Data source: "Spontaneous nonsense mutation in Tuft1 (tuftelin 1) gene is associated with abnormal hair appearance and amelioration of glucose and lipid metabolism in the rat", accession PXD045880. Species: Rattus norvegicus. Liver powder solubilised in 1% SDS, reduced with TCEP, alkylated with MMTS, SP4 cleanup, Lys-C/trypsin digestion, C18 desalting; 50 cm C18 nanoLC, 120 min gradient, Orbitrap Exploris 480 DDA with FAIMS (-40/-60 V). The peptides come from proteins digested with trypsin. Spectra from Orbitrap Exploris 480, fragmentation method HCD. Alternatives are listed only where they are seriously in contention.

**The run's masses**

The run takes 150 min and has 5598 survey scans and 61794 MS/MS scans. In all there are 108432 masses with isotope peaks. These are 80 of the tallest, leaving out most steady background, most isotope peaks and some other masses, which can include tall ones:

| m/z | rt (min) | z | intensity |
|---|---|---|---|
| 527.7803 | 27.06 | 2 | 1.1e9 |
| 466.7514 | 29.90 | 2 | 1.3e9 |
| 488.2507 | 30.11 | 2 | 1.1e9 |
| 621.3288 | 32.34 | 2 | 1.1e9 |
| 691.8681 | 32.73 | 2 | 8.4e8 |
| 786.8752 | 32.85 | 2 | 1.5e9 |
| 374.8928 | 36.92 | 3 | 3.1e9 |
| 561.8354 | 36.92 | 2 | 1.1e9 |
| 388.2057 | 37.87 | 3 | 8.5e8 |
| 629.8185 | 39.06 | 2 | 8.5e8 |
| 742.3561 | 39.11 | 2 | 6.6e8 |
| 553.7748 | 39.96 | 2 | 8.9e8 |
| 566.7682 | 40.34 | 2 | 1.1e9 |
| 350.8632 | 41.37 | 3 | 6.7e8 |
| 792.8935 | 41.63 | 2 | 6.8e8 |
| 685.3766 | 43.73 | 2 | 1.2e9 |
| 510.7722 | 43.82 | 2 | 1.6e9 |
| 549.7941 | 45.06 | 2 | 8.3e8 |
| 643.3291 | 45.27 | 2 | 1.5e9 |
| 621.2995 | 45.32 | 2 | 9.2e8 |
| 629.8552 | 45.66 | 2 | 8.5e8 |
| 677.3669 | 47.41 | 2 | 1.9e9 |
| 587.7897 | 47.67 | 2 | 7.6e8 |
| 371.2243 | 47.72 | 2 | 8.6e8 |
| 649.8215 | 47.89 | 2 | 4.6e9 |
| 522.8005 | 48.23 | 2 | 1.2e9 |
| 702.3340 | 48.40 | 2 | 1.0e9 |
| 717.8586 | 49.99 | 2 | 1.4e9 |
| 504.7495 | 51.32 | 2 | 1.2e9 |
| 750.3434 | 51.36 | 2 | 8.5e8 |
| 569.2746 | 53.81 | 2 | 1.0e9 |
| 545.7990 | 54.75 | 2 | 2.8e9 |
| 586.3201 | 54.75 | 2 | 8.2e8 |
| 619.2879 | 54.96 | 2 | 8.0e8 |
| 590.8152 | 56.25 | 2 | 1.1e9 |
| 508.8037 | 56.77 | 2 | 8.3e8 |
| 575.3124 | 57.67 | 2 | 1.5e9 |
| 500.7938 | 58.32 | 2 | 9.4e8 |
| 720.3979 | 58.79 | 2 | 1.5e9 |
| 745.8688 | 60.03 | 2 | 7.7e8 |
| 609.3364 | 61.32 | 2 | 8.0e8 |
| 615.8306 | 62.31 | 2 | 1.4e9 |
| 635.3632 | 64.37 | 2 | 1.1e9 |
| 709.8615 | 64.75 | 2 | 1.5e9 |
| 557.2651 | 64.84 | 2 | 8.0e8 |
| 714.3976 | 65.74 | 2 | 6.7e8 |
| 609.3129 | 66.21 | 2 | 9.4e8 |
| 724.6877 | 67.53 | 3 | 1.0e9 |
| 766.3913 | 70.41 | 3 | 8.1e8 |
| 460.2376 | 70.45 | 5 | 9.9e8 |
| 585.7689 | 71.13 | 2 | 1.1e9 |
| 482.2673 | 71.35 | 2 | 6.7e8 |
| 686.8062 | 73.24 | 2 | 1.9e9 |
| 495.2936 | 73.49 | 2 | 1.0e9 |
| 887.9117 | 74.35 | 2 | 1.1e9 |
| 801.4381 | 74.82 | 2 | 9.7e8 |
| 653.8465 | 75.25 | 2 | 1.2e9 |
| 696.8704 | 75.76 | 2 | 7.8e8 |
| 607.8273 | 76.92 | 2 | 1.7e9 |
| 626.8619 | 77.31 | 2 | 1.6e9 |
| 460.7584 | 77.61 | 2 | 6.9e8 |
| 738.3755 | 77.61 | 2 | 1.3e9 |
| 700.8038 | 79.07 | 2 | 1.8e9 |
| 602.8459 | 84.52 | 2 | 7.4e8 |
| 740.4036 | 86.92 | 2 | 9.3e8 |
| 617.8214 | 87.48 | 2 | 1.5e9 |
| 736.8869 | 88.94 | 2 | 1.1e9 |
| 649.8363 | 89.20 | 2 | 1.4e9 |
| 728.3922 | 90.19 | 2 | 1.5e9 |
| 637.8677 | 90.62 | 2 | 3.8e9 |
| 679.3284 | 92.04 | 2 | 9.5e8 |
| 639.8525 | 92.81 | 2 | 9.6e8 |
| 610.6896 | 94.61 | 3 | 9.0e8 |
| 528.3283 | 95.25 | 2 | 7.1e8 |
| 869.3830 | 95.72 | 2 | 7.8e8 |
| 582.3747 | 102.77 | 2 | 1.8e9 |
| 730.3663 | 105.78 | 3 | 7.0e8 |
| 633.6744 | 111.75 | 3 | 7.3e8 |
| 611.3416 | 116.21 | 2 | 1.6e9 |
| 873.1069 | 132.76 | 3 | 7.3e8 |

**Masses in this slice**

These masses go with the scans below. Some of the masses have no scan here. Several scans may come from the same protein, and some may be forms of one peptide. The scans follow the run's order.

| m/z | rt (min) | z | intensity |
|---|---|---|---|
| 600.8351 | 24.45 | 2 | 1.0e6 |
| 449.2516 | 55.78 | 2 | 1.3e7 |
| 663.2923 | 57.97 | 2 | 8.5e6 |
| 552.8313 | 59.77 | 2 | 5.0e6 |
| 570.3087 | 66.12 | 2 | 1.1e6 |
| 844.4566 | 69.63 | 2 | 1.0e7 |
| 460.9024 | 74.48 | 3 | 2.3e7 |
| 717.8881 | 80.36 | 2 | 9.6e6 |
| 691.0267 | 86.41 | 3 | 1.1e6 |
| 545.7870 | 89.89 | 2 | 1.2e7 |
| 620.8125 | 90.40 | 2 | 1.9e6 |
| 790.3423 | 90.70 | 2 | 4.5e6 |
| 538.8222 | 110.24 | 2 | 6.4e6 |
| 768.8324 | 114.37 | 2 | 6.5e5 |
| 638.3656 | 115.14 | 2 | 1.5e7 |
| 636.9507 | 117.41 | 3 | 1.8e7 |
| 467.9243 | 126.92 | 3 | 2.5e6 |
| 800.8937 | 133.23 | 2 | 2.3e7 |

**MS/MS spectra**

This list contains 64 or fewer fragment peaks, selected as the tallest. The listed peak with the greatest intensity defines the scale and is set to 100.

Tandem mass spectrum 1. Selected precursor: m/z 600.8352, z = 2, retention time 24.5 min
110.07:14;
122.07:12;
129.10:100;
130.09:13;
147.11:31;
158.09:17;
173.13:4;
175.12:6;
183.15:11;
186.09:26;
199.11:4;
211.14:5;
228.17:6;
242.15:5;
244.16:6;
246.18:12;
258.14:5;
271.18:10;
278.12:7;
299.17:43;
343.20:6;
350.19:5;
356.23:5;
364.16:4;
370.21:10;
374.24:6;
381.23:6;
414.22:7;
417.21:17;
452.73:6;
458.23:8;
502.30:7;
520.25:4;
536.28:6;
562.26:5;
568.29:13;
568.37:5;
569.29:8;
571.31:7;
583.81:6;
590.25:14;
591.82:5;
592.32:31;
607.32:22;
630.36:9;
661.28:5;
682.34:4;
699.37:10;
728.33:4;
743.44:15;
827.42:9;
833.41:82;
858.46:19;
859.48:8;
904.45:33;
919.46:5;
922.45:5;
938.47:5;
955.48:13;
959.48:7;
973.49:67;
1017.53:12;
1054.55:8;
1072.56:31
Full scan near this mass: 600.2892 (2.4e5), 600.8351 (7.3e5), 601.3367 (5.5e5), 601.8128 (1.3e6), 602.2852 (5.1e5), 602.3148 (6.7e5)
Assignment: KVDDLQQQVK - 0.99
Identified fragments:
y1+	147.11
y2+	246.18
y3+	374.24
y4+	502.30
y5+	630.36
y6+	743.44
y7+	858.46
y8+	973.49
y9+	1072.56
b2+	228.17
b3+	343.20
b4+	458.23
b5+	571.31
b6+	699.37
b6++	350.19
b7+	827.42
b7++	414.22
b8+	955.48
b9+	1054.55
y1-H2O+	129.10
y1-NH3+	130.09
y3-H2O+	356.23
b2-NH3+	211.14
b6-NH3+	682.34
b8-NH3+	938.47
precursor-NH3++	592.32
int. LQQ	370.21

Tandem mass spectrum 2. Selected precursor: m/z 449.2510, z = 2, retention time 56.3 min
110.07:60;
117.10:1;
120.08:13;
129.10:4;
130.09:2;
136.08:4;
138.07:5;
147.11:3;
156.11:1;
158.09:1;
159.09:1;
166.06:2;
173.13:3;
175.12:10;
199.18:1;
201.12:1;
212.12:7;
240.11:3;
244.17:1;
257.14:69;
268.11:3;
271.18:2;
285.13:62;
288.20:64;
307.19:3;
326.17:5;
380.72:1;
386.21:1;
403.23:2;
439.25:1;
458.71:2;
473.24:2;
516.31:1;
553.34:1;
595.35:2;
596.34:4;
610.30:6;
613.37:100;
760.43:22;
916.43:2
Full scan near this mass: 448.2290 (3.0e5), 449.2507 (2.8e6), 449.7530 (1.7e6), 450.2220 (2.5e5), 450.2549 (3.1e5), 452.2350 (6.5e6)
Assignment: HFPLDLR - 0.99
Identified fragments:
y1+	175.12
y2+	288.20
y3+	403.23
y4+	516.31
y5+	613.37
y5++	307.19
y6+	760.43
y6++	380.72
b2+	285.13
b5+	610.30
y1-NH3+	158.09
y2-NH3+	271.18
y3-NH3+	386.21
y5-H2O+	595.35
y5-NH3+	596.34
a2+	257.14
int. PLD	326.17
int. PLDL	439.25
int. FPLD	473.24
immonium H	110.07
immonium F	120.08

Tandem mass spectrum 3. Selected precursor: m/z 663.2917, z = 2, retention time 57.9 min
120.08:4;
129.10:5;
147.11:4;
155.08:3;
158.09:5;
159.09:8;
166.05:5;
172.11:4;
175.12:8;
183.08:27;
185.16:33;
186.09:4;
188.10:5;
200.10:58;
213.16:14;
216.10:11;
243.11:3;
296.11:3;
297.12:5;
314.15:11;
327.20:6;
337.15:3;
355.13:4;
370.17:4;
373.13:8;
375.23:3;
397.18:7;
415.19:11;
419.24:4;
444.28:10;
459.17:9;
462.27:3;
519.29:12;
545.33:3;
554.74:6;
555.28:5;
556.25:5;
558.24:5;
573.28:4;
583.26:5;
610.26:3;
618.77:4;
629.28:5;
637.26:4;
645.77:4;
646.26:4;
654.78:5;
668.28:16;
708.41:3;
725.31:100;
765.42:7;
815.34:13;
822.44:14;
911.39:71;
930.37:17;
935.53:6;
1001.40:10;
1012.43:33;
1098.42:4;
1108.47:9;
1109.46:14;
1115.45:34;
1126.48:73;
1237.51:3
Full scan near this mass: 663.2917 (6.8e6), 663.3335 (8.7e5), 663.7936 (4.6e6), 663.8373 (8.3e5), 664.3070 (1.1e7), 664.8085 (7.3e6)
Assignment: AQNTWGC[Methylthio]GSSLR - 0.99
Identified fragments:
y1+	175.12
y3+	375.23
y4+	462.27
y5+	519.29
y6+	668.28
y7+	725.31
y8+	911.39
y9+	1012.43
y10+	1126.48
b2+	200.10
b3+	314.15
b4+	415.19
y1-NH3+	158.09
y10-H2O+	1108.47
y10-NH3+	1109.46
y10-H2O++	554.74
y11-NH3+	1237.51
y11-H2O++	618.77
b2-NH3+	183.08
b3-NH3+	297.12
b4-H2O+	397.18
b5-H2O+	583.26
a2+	172.11
precursor-NH3++	654.78
int. NT-CO	188.10
int. NT	216.10
int. QN	243.11
immonium W	159.09

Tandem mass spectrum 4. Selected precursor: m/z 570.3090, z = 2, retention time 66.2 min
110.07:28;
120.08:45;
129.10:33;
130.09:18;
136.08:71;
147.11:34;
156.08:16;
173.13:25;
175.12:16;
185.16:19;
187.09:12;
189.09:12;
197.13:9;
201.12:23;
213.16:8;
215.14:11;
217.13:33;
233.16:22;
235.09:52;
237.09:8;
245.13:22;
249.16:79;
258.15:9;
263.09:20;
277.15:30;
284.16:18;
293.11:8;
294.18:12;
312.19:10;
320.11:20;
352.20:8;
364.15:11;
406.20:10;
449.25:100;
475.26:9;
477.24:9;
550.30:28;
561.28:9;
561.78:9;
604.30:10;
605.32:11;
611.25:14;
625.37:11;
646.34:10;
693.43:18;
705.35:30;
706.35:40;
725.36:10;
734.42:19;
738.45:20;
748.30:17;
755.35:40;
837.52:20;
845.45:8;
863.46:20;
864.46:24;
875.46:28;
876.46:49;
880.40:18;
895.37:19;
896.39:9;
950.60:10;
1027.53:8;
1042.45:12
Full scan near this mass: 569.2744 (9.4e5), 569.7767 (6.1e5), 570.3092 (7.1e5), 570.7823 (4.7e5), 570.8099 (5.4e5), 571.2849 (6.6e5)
Assignment: LYEALTPPVH - 0.99
Identified fragments:
y1+	156.08
y3+	352.20
y4+	449.25
y5+	550.30
y7+	734.42
y8+	863.46
b2+	277.15
b3+	406.20
b4+	477.24
y8-H2O+	845.45
a2+	249.16
int. PPV	294.18
int. LTP	312.19
immonium H	110.07
immonium Y	136.08

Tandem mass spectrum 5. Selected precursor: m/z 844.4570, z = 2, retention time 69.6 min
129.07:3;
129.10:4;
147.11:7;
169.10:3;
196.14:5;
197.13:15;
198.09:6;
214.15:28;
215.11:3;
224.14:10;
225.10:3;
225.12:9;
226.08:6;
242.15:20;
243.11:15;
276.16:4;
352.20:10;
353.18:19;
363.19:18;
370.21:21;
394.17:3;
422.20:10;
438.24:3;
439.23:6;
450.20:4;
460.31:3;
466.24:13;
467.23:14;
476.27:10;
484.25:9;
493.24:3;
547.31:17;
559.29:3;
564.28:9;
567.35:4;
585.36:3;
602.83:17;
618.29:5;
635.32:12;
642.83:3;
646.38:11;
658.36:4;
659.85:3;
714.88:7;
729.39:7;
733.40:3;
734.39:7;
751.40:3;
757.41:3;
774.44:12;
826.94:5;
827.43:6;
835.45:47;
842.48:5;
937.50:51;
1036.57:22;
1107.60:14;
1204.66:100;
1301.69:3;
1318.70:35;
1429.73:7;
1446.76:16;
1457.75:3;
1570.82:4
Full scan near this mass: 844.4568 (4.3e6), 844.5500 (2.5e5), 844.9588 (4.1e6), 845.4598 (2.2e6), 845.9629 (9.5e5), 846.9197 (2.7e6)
Assignment: QLQNPAVYQVALSEK - 0.99
Identified fragments:
y1+	147.11
y2+	276.16
y3+	363.19
y4+	476.27
y5+	547.31
y6+	646.38
y7+	774.44
y8+	937.50
y9+	1036.57
y10+	1107.60
y11+	1204.66
y11++	602.83
y12+	1318.70
y12++	659.85
y13+	1446.76
b2+	242.15
b3+	370.21
b4+	484.25
b7+	751.40
y1-H2O+	129.10
y7-NH3+	757.41
y13-NH3+	1429.73
y13-H2O++	714.88
b2-H2O+	224.14
b2-NH3+	225.12
b3-H2O+	352.20
b3-NH3+	353.18
b4-H2O+	466.24
b4-NH3+	467.23
b5-NH3+	564.28
b6-NH3+	635.32
b7-H2O+	733.40
b7-NH3+	734.39
a2+	214.15
precursor-H2O++	835.45
int. PA	169.10
int. QN-CO	215.11
int. QN	243.11
int. PAVYQ	559.29
int. PAVYQV	658.36

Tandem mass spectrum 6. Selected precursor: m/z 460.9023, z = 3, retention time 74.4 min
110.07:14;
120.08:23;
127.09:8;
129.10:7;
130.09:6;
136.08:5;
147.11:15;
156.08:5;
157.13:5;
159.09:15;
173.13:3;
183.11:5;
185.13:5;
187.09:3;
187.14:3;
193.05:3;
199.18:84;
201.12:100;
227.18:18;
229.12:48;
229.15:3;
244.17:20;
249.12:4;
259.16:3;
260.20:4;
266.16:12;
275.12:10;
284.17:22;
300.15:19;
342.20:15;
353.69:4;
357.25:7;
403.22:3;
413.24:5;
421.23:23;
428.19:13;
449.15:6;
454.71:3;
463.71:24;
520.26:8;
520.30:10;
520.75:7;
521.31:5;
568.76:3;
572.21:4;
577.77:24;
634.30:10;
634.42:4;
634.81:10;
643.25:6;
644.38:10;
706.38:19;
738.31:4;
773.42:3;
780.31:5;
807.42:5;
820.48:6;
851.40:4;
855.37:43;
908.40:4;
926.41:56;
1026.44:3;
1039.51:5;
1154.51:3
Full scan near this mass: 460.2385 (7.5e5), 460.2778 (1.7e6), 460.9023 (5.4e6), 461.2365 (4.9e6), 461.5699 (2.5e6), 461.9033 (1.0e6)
Assignment: LLDIAC[Methylthio]WVHHK - 0.99
Identified fragments:
y1+	147.11
y2+	284.17
y3+	421.23
y4+	520.30
y5+	706.38
y5++	353.69
y6+	855.37
y6++	428.19
y7+	926.41
y7++	463.71
y9++	577.77
b2+	227.18
b3+	342.20
y1-H2O+	129.10
y1-NH3+	130.09
y2-H2O+	266.16
y3-H2O+	403.22
y9-H2O++	568.76
a2+	199.18
int. IA-CO	157.13
int. IA	185.13
int. LD-CO	201.12
int. LD	229.12
int. HH	275.12
int. DIA	300.15
int. LDIA	413.24
int. DIAC[Methylthio]	449.15
int. C[Methylthio]WVH	572.21
immonium H	110.07
immonium W	159.09

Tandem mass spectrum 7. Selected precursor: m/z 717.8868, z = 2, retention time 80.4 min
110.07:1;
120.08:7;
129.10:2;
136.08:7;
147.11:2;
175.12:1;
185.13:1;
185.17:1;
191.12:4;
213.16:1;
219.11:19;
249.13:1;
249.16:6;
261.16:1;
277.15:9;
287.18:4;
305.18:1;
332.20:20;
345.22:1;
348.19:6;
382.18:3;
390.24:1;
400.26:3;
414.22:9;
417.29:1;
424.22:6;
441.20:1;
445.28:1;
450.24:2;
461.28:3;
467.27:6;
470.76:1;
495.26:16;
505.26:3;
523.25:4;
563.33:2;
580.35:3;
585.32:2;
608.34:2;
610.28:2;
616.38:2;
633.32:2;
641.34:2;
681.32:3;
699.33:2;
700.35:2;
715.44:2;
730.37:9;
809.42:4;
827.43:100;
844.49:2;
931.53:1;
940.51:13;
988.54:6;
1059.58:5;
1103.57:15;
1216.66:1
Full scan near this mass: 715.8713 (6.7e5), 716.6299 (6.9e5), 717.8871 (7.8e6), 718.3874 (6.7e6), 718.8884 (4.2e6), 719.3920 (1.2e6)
Assignment: FAIYLPPQAESAK - 0.99
Identified fragments:
y1+	147.11
y3+	305.18
y5+	505.26
y6+	633.32
y7+	730.37
y8+	827.43
y8++	414.22
y9+	940.51
y9++	470.76
y10+	1103.57
y11+	1216.66
b2+	219.11
b3+	332.20
b4+	495.26
b5+	608.34
y1-H2O+	129.10
y8-H2O+	809.42
a2+	191.12
a4+	467.27
int. AI	185.13
int. IY-CO	249.16
int. IY	277.15
int. AIY	348.19
int. IYL	390.24
int. AIYL	461.28
int. PPQAE	523.25
int. PPQAES	610.28
immonium F	120.08
immonium Y	136.08

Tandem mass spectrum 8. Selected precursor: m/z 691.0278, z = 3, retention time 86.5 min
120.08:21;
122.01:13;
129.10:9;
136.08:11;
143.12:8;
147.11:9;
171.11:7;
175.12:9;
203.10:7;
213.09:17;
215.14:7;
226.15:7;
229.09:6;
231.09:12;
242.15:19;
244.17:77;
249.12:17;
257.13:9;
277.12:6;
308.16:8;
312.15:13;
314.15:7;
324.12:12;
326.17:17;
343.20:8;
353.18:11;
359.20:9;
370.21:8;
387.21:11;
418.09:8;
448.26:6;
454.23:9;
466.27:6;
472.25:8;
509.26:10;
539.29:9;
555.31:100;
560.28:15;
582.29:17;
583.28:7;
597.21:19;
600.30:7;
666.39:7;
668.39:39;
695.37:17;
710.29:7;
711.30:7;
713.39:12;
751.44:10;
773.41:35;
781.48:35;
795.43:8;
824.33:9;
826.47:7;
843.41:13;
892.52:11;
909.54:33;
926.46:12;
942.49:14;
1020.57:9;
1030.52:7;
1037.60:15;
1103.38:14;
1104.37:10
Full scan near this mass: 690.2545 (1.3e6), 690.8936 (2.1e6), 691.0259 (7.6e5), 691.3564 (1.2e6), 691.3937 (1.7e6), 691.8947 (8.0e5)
Assignment: AVGMHSFLVVGAEPLDSSVR - 0.90
Identified fragments:
y1+	175.12
y4+	448.26
y7+	773.41
y7++	387.21
y10+	1030.52
b2+	171.11
b8+	843.41
b9+	942.49
a2+	143.12
immonium F	120.08
Apparently also in the isolation window: ETLQQLLPVDPK, 2+, precursor 690.89. Ions: y1+ 147.11, y2+ 244.17, y5+ 555.31, y6+ 668.39, b6+ 713.39, y7+ 781.48, b7+ 826.47, y8+ 909.54, y9+ 1037.60

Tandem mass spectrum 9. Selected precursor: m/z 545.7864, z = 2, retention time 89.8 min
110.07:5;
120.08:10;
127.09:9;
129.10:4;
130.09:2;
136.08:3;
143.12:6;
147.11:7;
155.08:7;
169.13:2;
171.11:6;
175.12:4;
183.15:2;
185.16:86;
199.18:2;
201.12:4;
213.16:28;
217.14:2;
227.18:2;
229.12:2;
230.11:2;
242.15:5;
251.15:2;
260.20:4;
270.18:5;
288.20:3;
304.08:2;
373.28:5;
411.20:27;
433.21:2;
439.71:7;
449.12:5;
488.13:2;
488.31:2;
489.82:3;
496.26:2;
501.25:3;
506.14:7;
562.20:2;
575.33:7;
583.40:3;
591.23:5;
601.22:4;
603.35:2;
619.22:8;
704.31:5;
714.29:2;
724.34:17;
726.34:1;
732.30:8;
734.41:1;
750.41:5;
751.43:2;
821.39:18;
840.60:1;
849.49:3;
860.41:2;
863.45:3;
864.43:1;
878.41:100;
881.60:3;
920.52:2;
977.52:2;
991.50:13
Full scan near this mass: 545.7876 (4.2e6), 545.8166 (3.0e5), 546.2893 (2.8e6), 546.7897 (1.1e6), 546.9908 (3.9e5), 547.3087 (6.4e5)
Assignment: VLGPC[Methylthio]SDILK - 0.99
Identified fragments:
y1+	147.11
y2+	260.20
y3+	373.28
y4+	488.31
y5+	575.33
y6+	724.34
y7+	821.39
y7++	411.20
y8+	878.41
y8++	439.71
y9+	991.50
b2+	213.16
b3+	270.18
y1-H2O+	129.10
y1-NH3+	130.09
a2+	185.16
int. GP-CO	127.09
int. GP	155.08
int. IL-CO	199.18
int. DI-CO	201.12
int. IL	227.18
int. DI	229.12
int. GPC[Methylthio]	304.08
int. PC[Methylthio]SD	449.12
int. PC[Methylthio]SDI	562.20
Apparently also in the isolation window: GLAVFISDIR, 2+, precursor 545.82. Ions: b2+ 171.11, y1+ 175.12, b3+ 242.15, y2+ 288.20, y5+ 603.35, y6+ 750.41, y7+ 849.49, y8+ 920.52

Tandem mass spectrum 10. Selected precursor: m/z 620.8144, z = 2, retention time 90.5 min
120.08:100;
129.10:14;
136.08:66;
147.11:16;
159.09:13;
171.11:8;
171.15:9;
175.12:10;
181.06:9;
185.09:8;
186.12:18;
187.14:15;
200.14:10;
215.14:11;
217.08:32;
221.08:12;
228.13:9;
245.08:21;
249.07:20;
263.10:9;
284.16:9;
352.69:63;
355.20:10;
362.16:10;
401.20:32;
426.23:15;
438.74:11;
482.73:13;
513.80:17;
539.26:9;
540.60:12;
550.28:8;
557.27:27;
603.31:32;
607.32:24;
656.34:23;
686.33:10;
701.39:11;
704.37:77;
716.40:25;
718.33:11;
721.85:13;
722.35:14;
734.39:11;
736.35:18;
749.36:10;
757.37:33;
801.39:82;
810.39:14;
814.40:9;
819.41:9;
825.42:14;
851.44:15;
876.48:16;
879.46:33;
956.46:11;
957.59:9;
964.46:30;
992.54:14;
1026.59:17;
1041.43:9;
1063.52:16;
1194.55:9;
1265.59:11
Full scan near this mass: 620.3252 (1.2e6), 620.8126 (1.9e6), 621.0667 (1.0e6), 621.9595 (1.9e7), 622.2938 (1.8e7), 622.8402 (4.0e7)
Assignment: VC[Methylthio]IYLGLEER - 0.90
Identified fragments:
y1+	175.12
y5+	603.31
y6+	716.40
y7+	879.46
y8+	992.54
b2+	249.07
b3+	362.16
a2+	221.08
immonium Y	136.08

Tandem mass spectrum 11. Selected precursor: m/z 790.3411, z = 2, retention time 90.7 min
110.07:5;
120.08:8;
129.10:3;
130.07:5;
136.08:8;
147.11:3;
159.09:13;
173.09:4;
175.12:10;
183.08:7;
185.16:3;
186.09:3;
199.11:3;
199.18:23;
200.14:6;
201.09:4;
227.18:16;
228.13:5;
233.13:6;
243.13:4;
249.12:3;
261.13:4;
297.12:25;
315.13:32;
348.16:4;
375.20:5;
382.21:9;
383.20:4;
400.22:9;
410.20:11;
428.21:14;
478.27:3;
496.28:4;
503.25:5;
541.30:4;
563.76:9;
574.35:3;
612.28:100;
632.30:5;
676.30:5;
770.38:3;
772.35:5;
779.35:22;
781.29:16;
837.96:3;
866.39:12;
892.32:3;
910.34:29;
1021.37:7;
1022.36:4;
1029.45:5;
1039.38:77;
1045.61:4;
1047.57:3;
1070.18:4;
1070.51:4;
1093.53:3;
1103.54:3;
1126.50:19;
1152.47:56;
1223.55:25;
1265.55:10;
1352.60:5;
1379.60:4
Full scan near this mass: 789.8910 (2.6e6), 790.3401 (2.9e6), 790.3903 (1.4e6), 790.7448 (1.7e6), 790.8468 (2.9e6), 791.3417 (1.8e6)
Assignment: EANLLEEC[Methylthio]EQAER - 0.99
Identified fragments:
y1+	175.12
y3+	375.20
y5+	632.30
y6+	781.29
y7+	910.34
y8+	1039.38
y9+	1152.47
y10+	1265.55
y11+	1379.60
b2+	201.09
b3+	315.13
b4+	428.21
b5+	541.30
y8-H2O+	1021.37
y8-NH3+	1022.36
b2-H2O+	183.08
b3-H2O+	297.12
b4-H2O+	410.20
a2+	173.09
a4+	400.22
int. AN	186.09
int. LL-CO	199.18
int. NL-CO	200.14
int. LL	227.18
int. NL	228.13
int. LE	243.13

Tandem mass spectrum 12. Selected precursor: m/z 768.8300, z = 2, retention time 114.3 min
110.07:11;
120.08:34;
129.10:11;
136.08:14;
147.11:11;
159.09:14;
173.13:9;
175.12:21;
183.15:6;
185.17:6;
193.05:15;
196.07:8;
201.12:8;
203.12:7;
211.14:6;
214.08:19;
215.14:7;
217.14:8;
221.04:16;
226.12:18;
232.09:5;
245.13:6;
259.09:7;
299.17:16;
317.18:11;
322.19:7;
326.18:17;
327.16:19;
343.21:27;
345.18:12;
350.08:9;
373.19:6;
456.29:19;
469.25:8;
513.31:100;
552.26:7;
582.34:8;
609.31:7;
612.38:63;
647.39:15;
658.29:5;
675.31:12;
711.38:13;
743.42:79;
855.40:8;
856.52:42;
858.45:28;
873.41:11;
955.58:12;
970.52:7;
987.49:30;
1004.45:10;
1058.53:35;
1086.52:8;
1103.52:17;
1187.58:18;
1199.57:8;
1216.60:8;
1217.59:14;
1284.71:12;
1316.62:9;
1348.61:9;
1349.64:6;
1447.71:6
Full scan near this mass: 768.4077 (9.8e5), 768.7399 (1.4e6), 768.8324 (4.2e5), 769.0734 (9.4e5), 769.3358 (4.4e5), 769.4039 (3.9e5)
Assignment: AC[Methylthio]EEAEFELFFR - 0.99
Identified fragments:
y1+	175.12
y2+	322.19
y3+	469.25
y4+	582.34
y5+	711.38
y6+	858.45
y7+	987.49
y8+	1058.53
y9+	1187.58
y10+	1316.62
b2+	221.04
b3+	350.08
a2+	193.05
immonium F	120.08

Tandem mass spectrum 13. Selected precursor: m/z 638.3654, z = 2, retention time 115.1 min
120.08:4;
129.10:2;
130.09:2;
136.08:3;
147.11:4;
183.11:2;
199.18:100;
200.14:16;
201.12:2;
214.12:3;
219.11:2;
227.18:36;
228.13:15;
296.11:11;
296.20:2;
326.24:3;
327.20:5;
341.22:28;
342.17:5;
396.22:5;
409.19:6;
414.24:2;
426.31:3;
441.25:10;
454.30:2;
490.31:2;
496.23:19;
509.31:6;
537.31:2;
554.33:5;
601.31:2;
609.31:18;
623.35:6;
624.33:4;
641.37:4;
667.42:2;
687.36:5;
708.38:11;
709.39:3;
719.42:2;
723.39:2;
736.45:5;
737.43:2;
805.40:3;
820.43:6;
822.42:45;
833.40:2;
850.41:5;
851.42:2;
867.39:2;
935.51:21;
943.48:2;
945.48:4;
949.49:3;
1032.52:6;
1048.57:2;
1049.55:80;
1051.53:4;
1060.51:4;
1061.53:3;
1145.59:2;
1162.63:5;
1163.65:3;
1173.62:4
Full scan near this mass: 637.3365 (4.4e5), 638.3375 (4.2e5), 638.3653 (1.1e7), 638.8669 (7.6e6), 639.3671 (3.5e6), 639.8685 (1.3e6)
Assignment: LININVLSIC[Methylthio]K - 0.99
Identified fragments:
y1+	147.11
y2+	296.11
y3+	409.19
y4+	496.23
y5+	609.31
y6+	708.38
y7+	822.42
y8+	935.51
y9+	1049.55
y10+	1162.63
b2+	227.18
b3+	341.22
b4+	454.30
b6+	667.42
y1-H2O+	129.10
y1-NH3+	130.09
y7-NH3+	805.40
y9-NH3+	1032.52
a2+	199.18
a4+	426.31
int. LS-H2O	183.11
int. IN-CO	200.14
int. LS	201.12
int. NV	214.12
int. IN	228.13
int. INV	327.20
int. NVLS	414.24
int. NINV	441.25

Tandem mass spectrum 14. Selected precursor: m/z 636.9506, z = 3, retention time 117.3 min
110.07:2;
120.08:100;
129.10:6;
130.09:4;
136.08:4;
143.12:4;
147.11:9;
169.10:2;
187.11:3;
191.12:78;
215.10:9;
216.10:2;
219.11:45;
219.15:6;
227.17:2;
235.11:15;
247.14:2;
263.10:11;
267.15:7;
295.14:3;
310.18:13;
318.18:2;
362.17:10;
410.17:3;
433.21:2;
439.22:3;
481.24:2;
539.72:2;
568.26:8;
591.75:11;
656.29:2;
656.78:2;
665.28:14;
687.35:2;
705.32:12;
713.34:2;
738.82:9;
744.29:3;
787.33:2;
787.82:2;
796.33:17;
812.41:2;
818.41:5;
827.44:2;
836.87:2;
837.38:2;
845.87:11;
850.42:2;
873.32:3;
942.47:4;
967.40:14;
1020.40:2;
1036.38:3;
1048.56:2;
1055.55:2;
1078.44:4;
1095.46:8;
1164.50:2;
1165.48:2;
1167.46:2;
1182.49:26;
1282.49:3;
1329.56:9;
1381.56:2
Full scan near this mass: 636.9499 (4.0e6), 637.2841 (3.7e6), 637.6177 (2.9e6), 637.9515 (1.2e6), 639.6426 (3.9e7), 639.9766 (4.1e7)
Assignment: AFVDFFSQC[Methylthio]LHEEYK - 0.99
Identified fragments:
y1+	147.11
y2+	310.18
y3+	439.22
y4+	568.26
y5+	705.32
y6+	818.41
y7+	967.40
y8+	1095.46
y9+	1182.49
y9++	591.75
y10+	1329.56
y10++	665.28
y11++	738.82
y12++	796.33
y13++	845.87
b2+	219.11
b3+	318.18
b4+	433.21
y1-H2O+	129.10
y1-NH3+	130.09
y8-NH3+	1078.44
y8-NH3++	539.72
y12-H2O++	787.33
y12-NH3++	787.82
a2+	191.12
int. VD-CO	187.11
int. VD	215.10
int. SQ	216.10
int. FV-CO	219.15
int. FS	235.11
int. FV	247.14
int. DF	263.10
int. FF-CO	267.15
int. FF	295.14
int. FVD	362.17
int. DFF	410.17
immonium H	110.07
immonium F	120.08
immonium Y	136.08

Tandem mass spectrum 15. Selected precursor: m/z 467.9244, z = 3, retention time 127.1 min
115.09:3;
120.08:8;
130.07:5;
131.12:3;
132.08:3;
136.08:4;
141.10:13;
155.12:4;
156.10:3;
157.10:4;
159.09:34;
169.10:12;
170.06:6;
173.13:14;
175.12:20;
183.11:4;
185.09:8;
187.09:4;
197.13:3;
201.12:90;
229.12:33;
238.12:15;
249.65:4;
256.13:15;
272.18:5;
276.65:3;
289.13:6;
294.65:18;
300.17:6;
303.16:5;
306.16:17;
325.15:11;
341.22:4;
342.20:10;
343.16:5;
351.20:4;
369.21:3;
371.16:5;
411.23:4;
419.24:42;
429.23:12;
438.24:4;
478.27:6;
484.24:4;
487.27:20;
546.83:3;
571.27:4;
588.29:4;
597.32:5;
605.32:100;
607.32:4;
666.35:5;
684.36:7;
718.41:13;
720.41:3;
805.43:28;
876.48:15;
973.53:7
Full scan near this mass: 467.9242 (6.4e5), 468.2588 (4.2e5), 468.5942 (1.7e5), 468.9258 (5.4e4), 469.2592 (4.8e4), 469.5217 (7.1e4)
Assignment: DLLSPASIWLMR - 0.99
Identified fragments:
y1+	175.12
y2+	306.16
y3+	419.24
y4+	605.32
y4++	303.16
y5+	718.41
y6+	805.43
y7+	876.48
y8+	973.53
y8++	487.27
b2+	229.12
b3+	342.20
b4+	429.23
b6+	597.32
b7+	684.36
y2-NH3+	289.13
y4-NH3+	588.29
y4-NH3++	294.65
y8-H2O++	478.27
b4-H2O+	411.23
a2+	201.12
int. PA-CO	141.10
int. SP-CO	157.10
int. PA	169.10
int. SP	185.09
int. SPA-H2O	238.12
int. SPA	256.13
int. IW-CO	272.18
int. IW	300.17
int. SPAS	343.16
int. LSPA	369.21
immonium W	159.09

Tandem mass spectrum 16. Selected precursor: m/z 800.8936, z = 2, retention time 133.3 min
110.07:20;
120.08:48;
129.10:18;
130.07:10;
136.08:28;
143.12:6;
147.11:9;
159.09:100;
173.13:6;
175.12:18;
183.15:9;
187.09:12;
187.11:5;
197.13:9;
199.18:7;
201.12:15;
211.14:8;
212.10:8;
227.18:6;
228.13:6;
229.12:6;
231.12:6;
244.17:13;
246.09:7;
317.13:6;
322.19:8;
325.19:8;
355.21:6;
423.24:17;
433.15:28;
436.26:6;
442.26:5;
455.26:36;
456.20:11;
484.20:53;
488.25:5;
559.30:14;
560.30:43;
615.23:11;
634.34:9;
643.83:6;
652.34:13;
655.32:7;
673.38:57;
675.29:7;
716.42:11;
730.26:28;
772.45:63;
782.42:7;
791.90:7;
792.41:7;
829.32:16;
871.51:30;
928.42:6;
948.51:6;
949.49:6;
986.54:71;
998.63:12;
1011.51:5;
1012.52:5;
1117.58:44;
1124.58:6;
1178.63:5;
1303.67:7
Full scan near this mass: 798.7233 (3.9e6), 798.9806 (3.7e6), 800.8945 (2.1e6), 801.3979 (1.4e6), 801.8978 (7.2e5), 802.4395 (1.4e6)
Assignment: [Gln->pyro-Glu]-QWWMDVVLHTFR - 0.99
Identified fragments:
y1+	175.12
y2+	322.19
y3+	423.24
y4+	560.30
y5+	673.38
y6+	772.45
y7+	871.51
y7++	436.26
y8+	986.54
y9+	1117.58
y9++	559.30
y10+	1303.67
y10++	652.34
b3+	484.20
b4+	615.23
b5+	730.26
b7+	928.42
y10-NH3++	643.83
int. WMD	433.15
immonium H	110.07
immonium F	120.08
immonium W	159.09

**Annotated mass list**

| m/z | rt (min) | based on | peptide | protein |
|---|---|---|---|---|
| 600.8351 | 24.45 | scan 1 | KVDDLQQQVK | Golga5 |
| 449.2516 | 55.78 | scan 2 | HFPLDLR | Ampd2 (or a close relative) |
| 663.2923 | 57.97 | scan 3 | AQNTWGC[Methylthio]GSSLR | a variant or close relative of Lmna |
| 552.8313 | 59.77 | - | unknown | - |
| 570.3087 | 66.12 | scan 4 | LYEALTPPVH | Cpsf3 |
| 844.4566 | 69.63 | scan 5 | QLQNPAVYQVALSEK | Naprt |
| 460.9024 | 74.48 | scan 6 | LLDIAC[Methylthio]WVHHK | Ctsd |
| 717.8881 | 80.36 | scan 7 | FAIYLPPQAESAK | Esd |
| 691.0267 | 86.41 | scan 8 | AVGMHSFLVVGAEPLDSSVR | Hdhd3 |
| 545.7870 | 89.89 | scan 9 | VLGPC[Methylthio]SDILK | Prkar1a |
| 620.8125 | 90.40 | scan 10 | VC[Methylthio]IYLGLEER | Naprt |
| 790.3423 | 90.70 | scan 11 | EANLLEEC[Methylthio]EQAER | Ero1a |
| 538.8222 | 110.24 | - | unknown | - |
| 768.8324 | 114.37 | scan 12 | AC[Methylthio]EEAEFELFFR | Naprt |
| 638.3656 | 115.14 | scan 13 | LININVLSIC[Methylthio]K | Hsd17b12 |
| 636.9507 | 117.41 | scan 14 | AFVDFFSQC[Methylthio]LHEEYK | Hsd17b12 |
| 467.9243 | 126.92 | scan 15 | DLLSPASIWLMR | Ugt1a1 |
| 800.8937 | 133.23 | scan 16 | [Gln->pyro-Glu]-QWWMDVVLHTFR | Hdhd3 |

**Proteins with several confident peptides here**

- Scans 5, 10 and 12: 3 peptides of Nicotinate phosphoribosyltransferase (Naprt, Q6XQN1). These scans cover residues 35-46, 253-262 and 510-524 of its 538 residues.
- Scans 8 and 16: 2 peptides of Haloacid dehalogenase-like hydrolase domain-containing protein 3 (Hdhd3, A6J7V3). These scans cover residues 73-84 and 203-222 of its 251 residues.
- Scans 13 and 14: 2 peptides of Very-long-chain 3-oxoacyl-CoA reductase (Hsd17b12, Q6P7R8). These scans cover residues 157-167 and 207-221 of its 312 residues.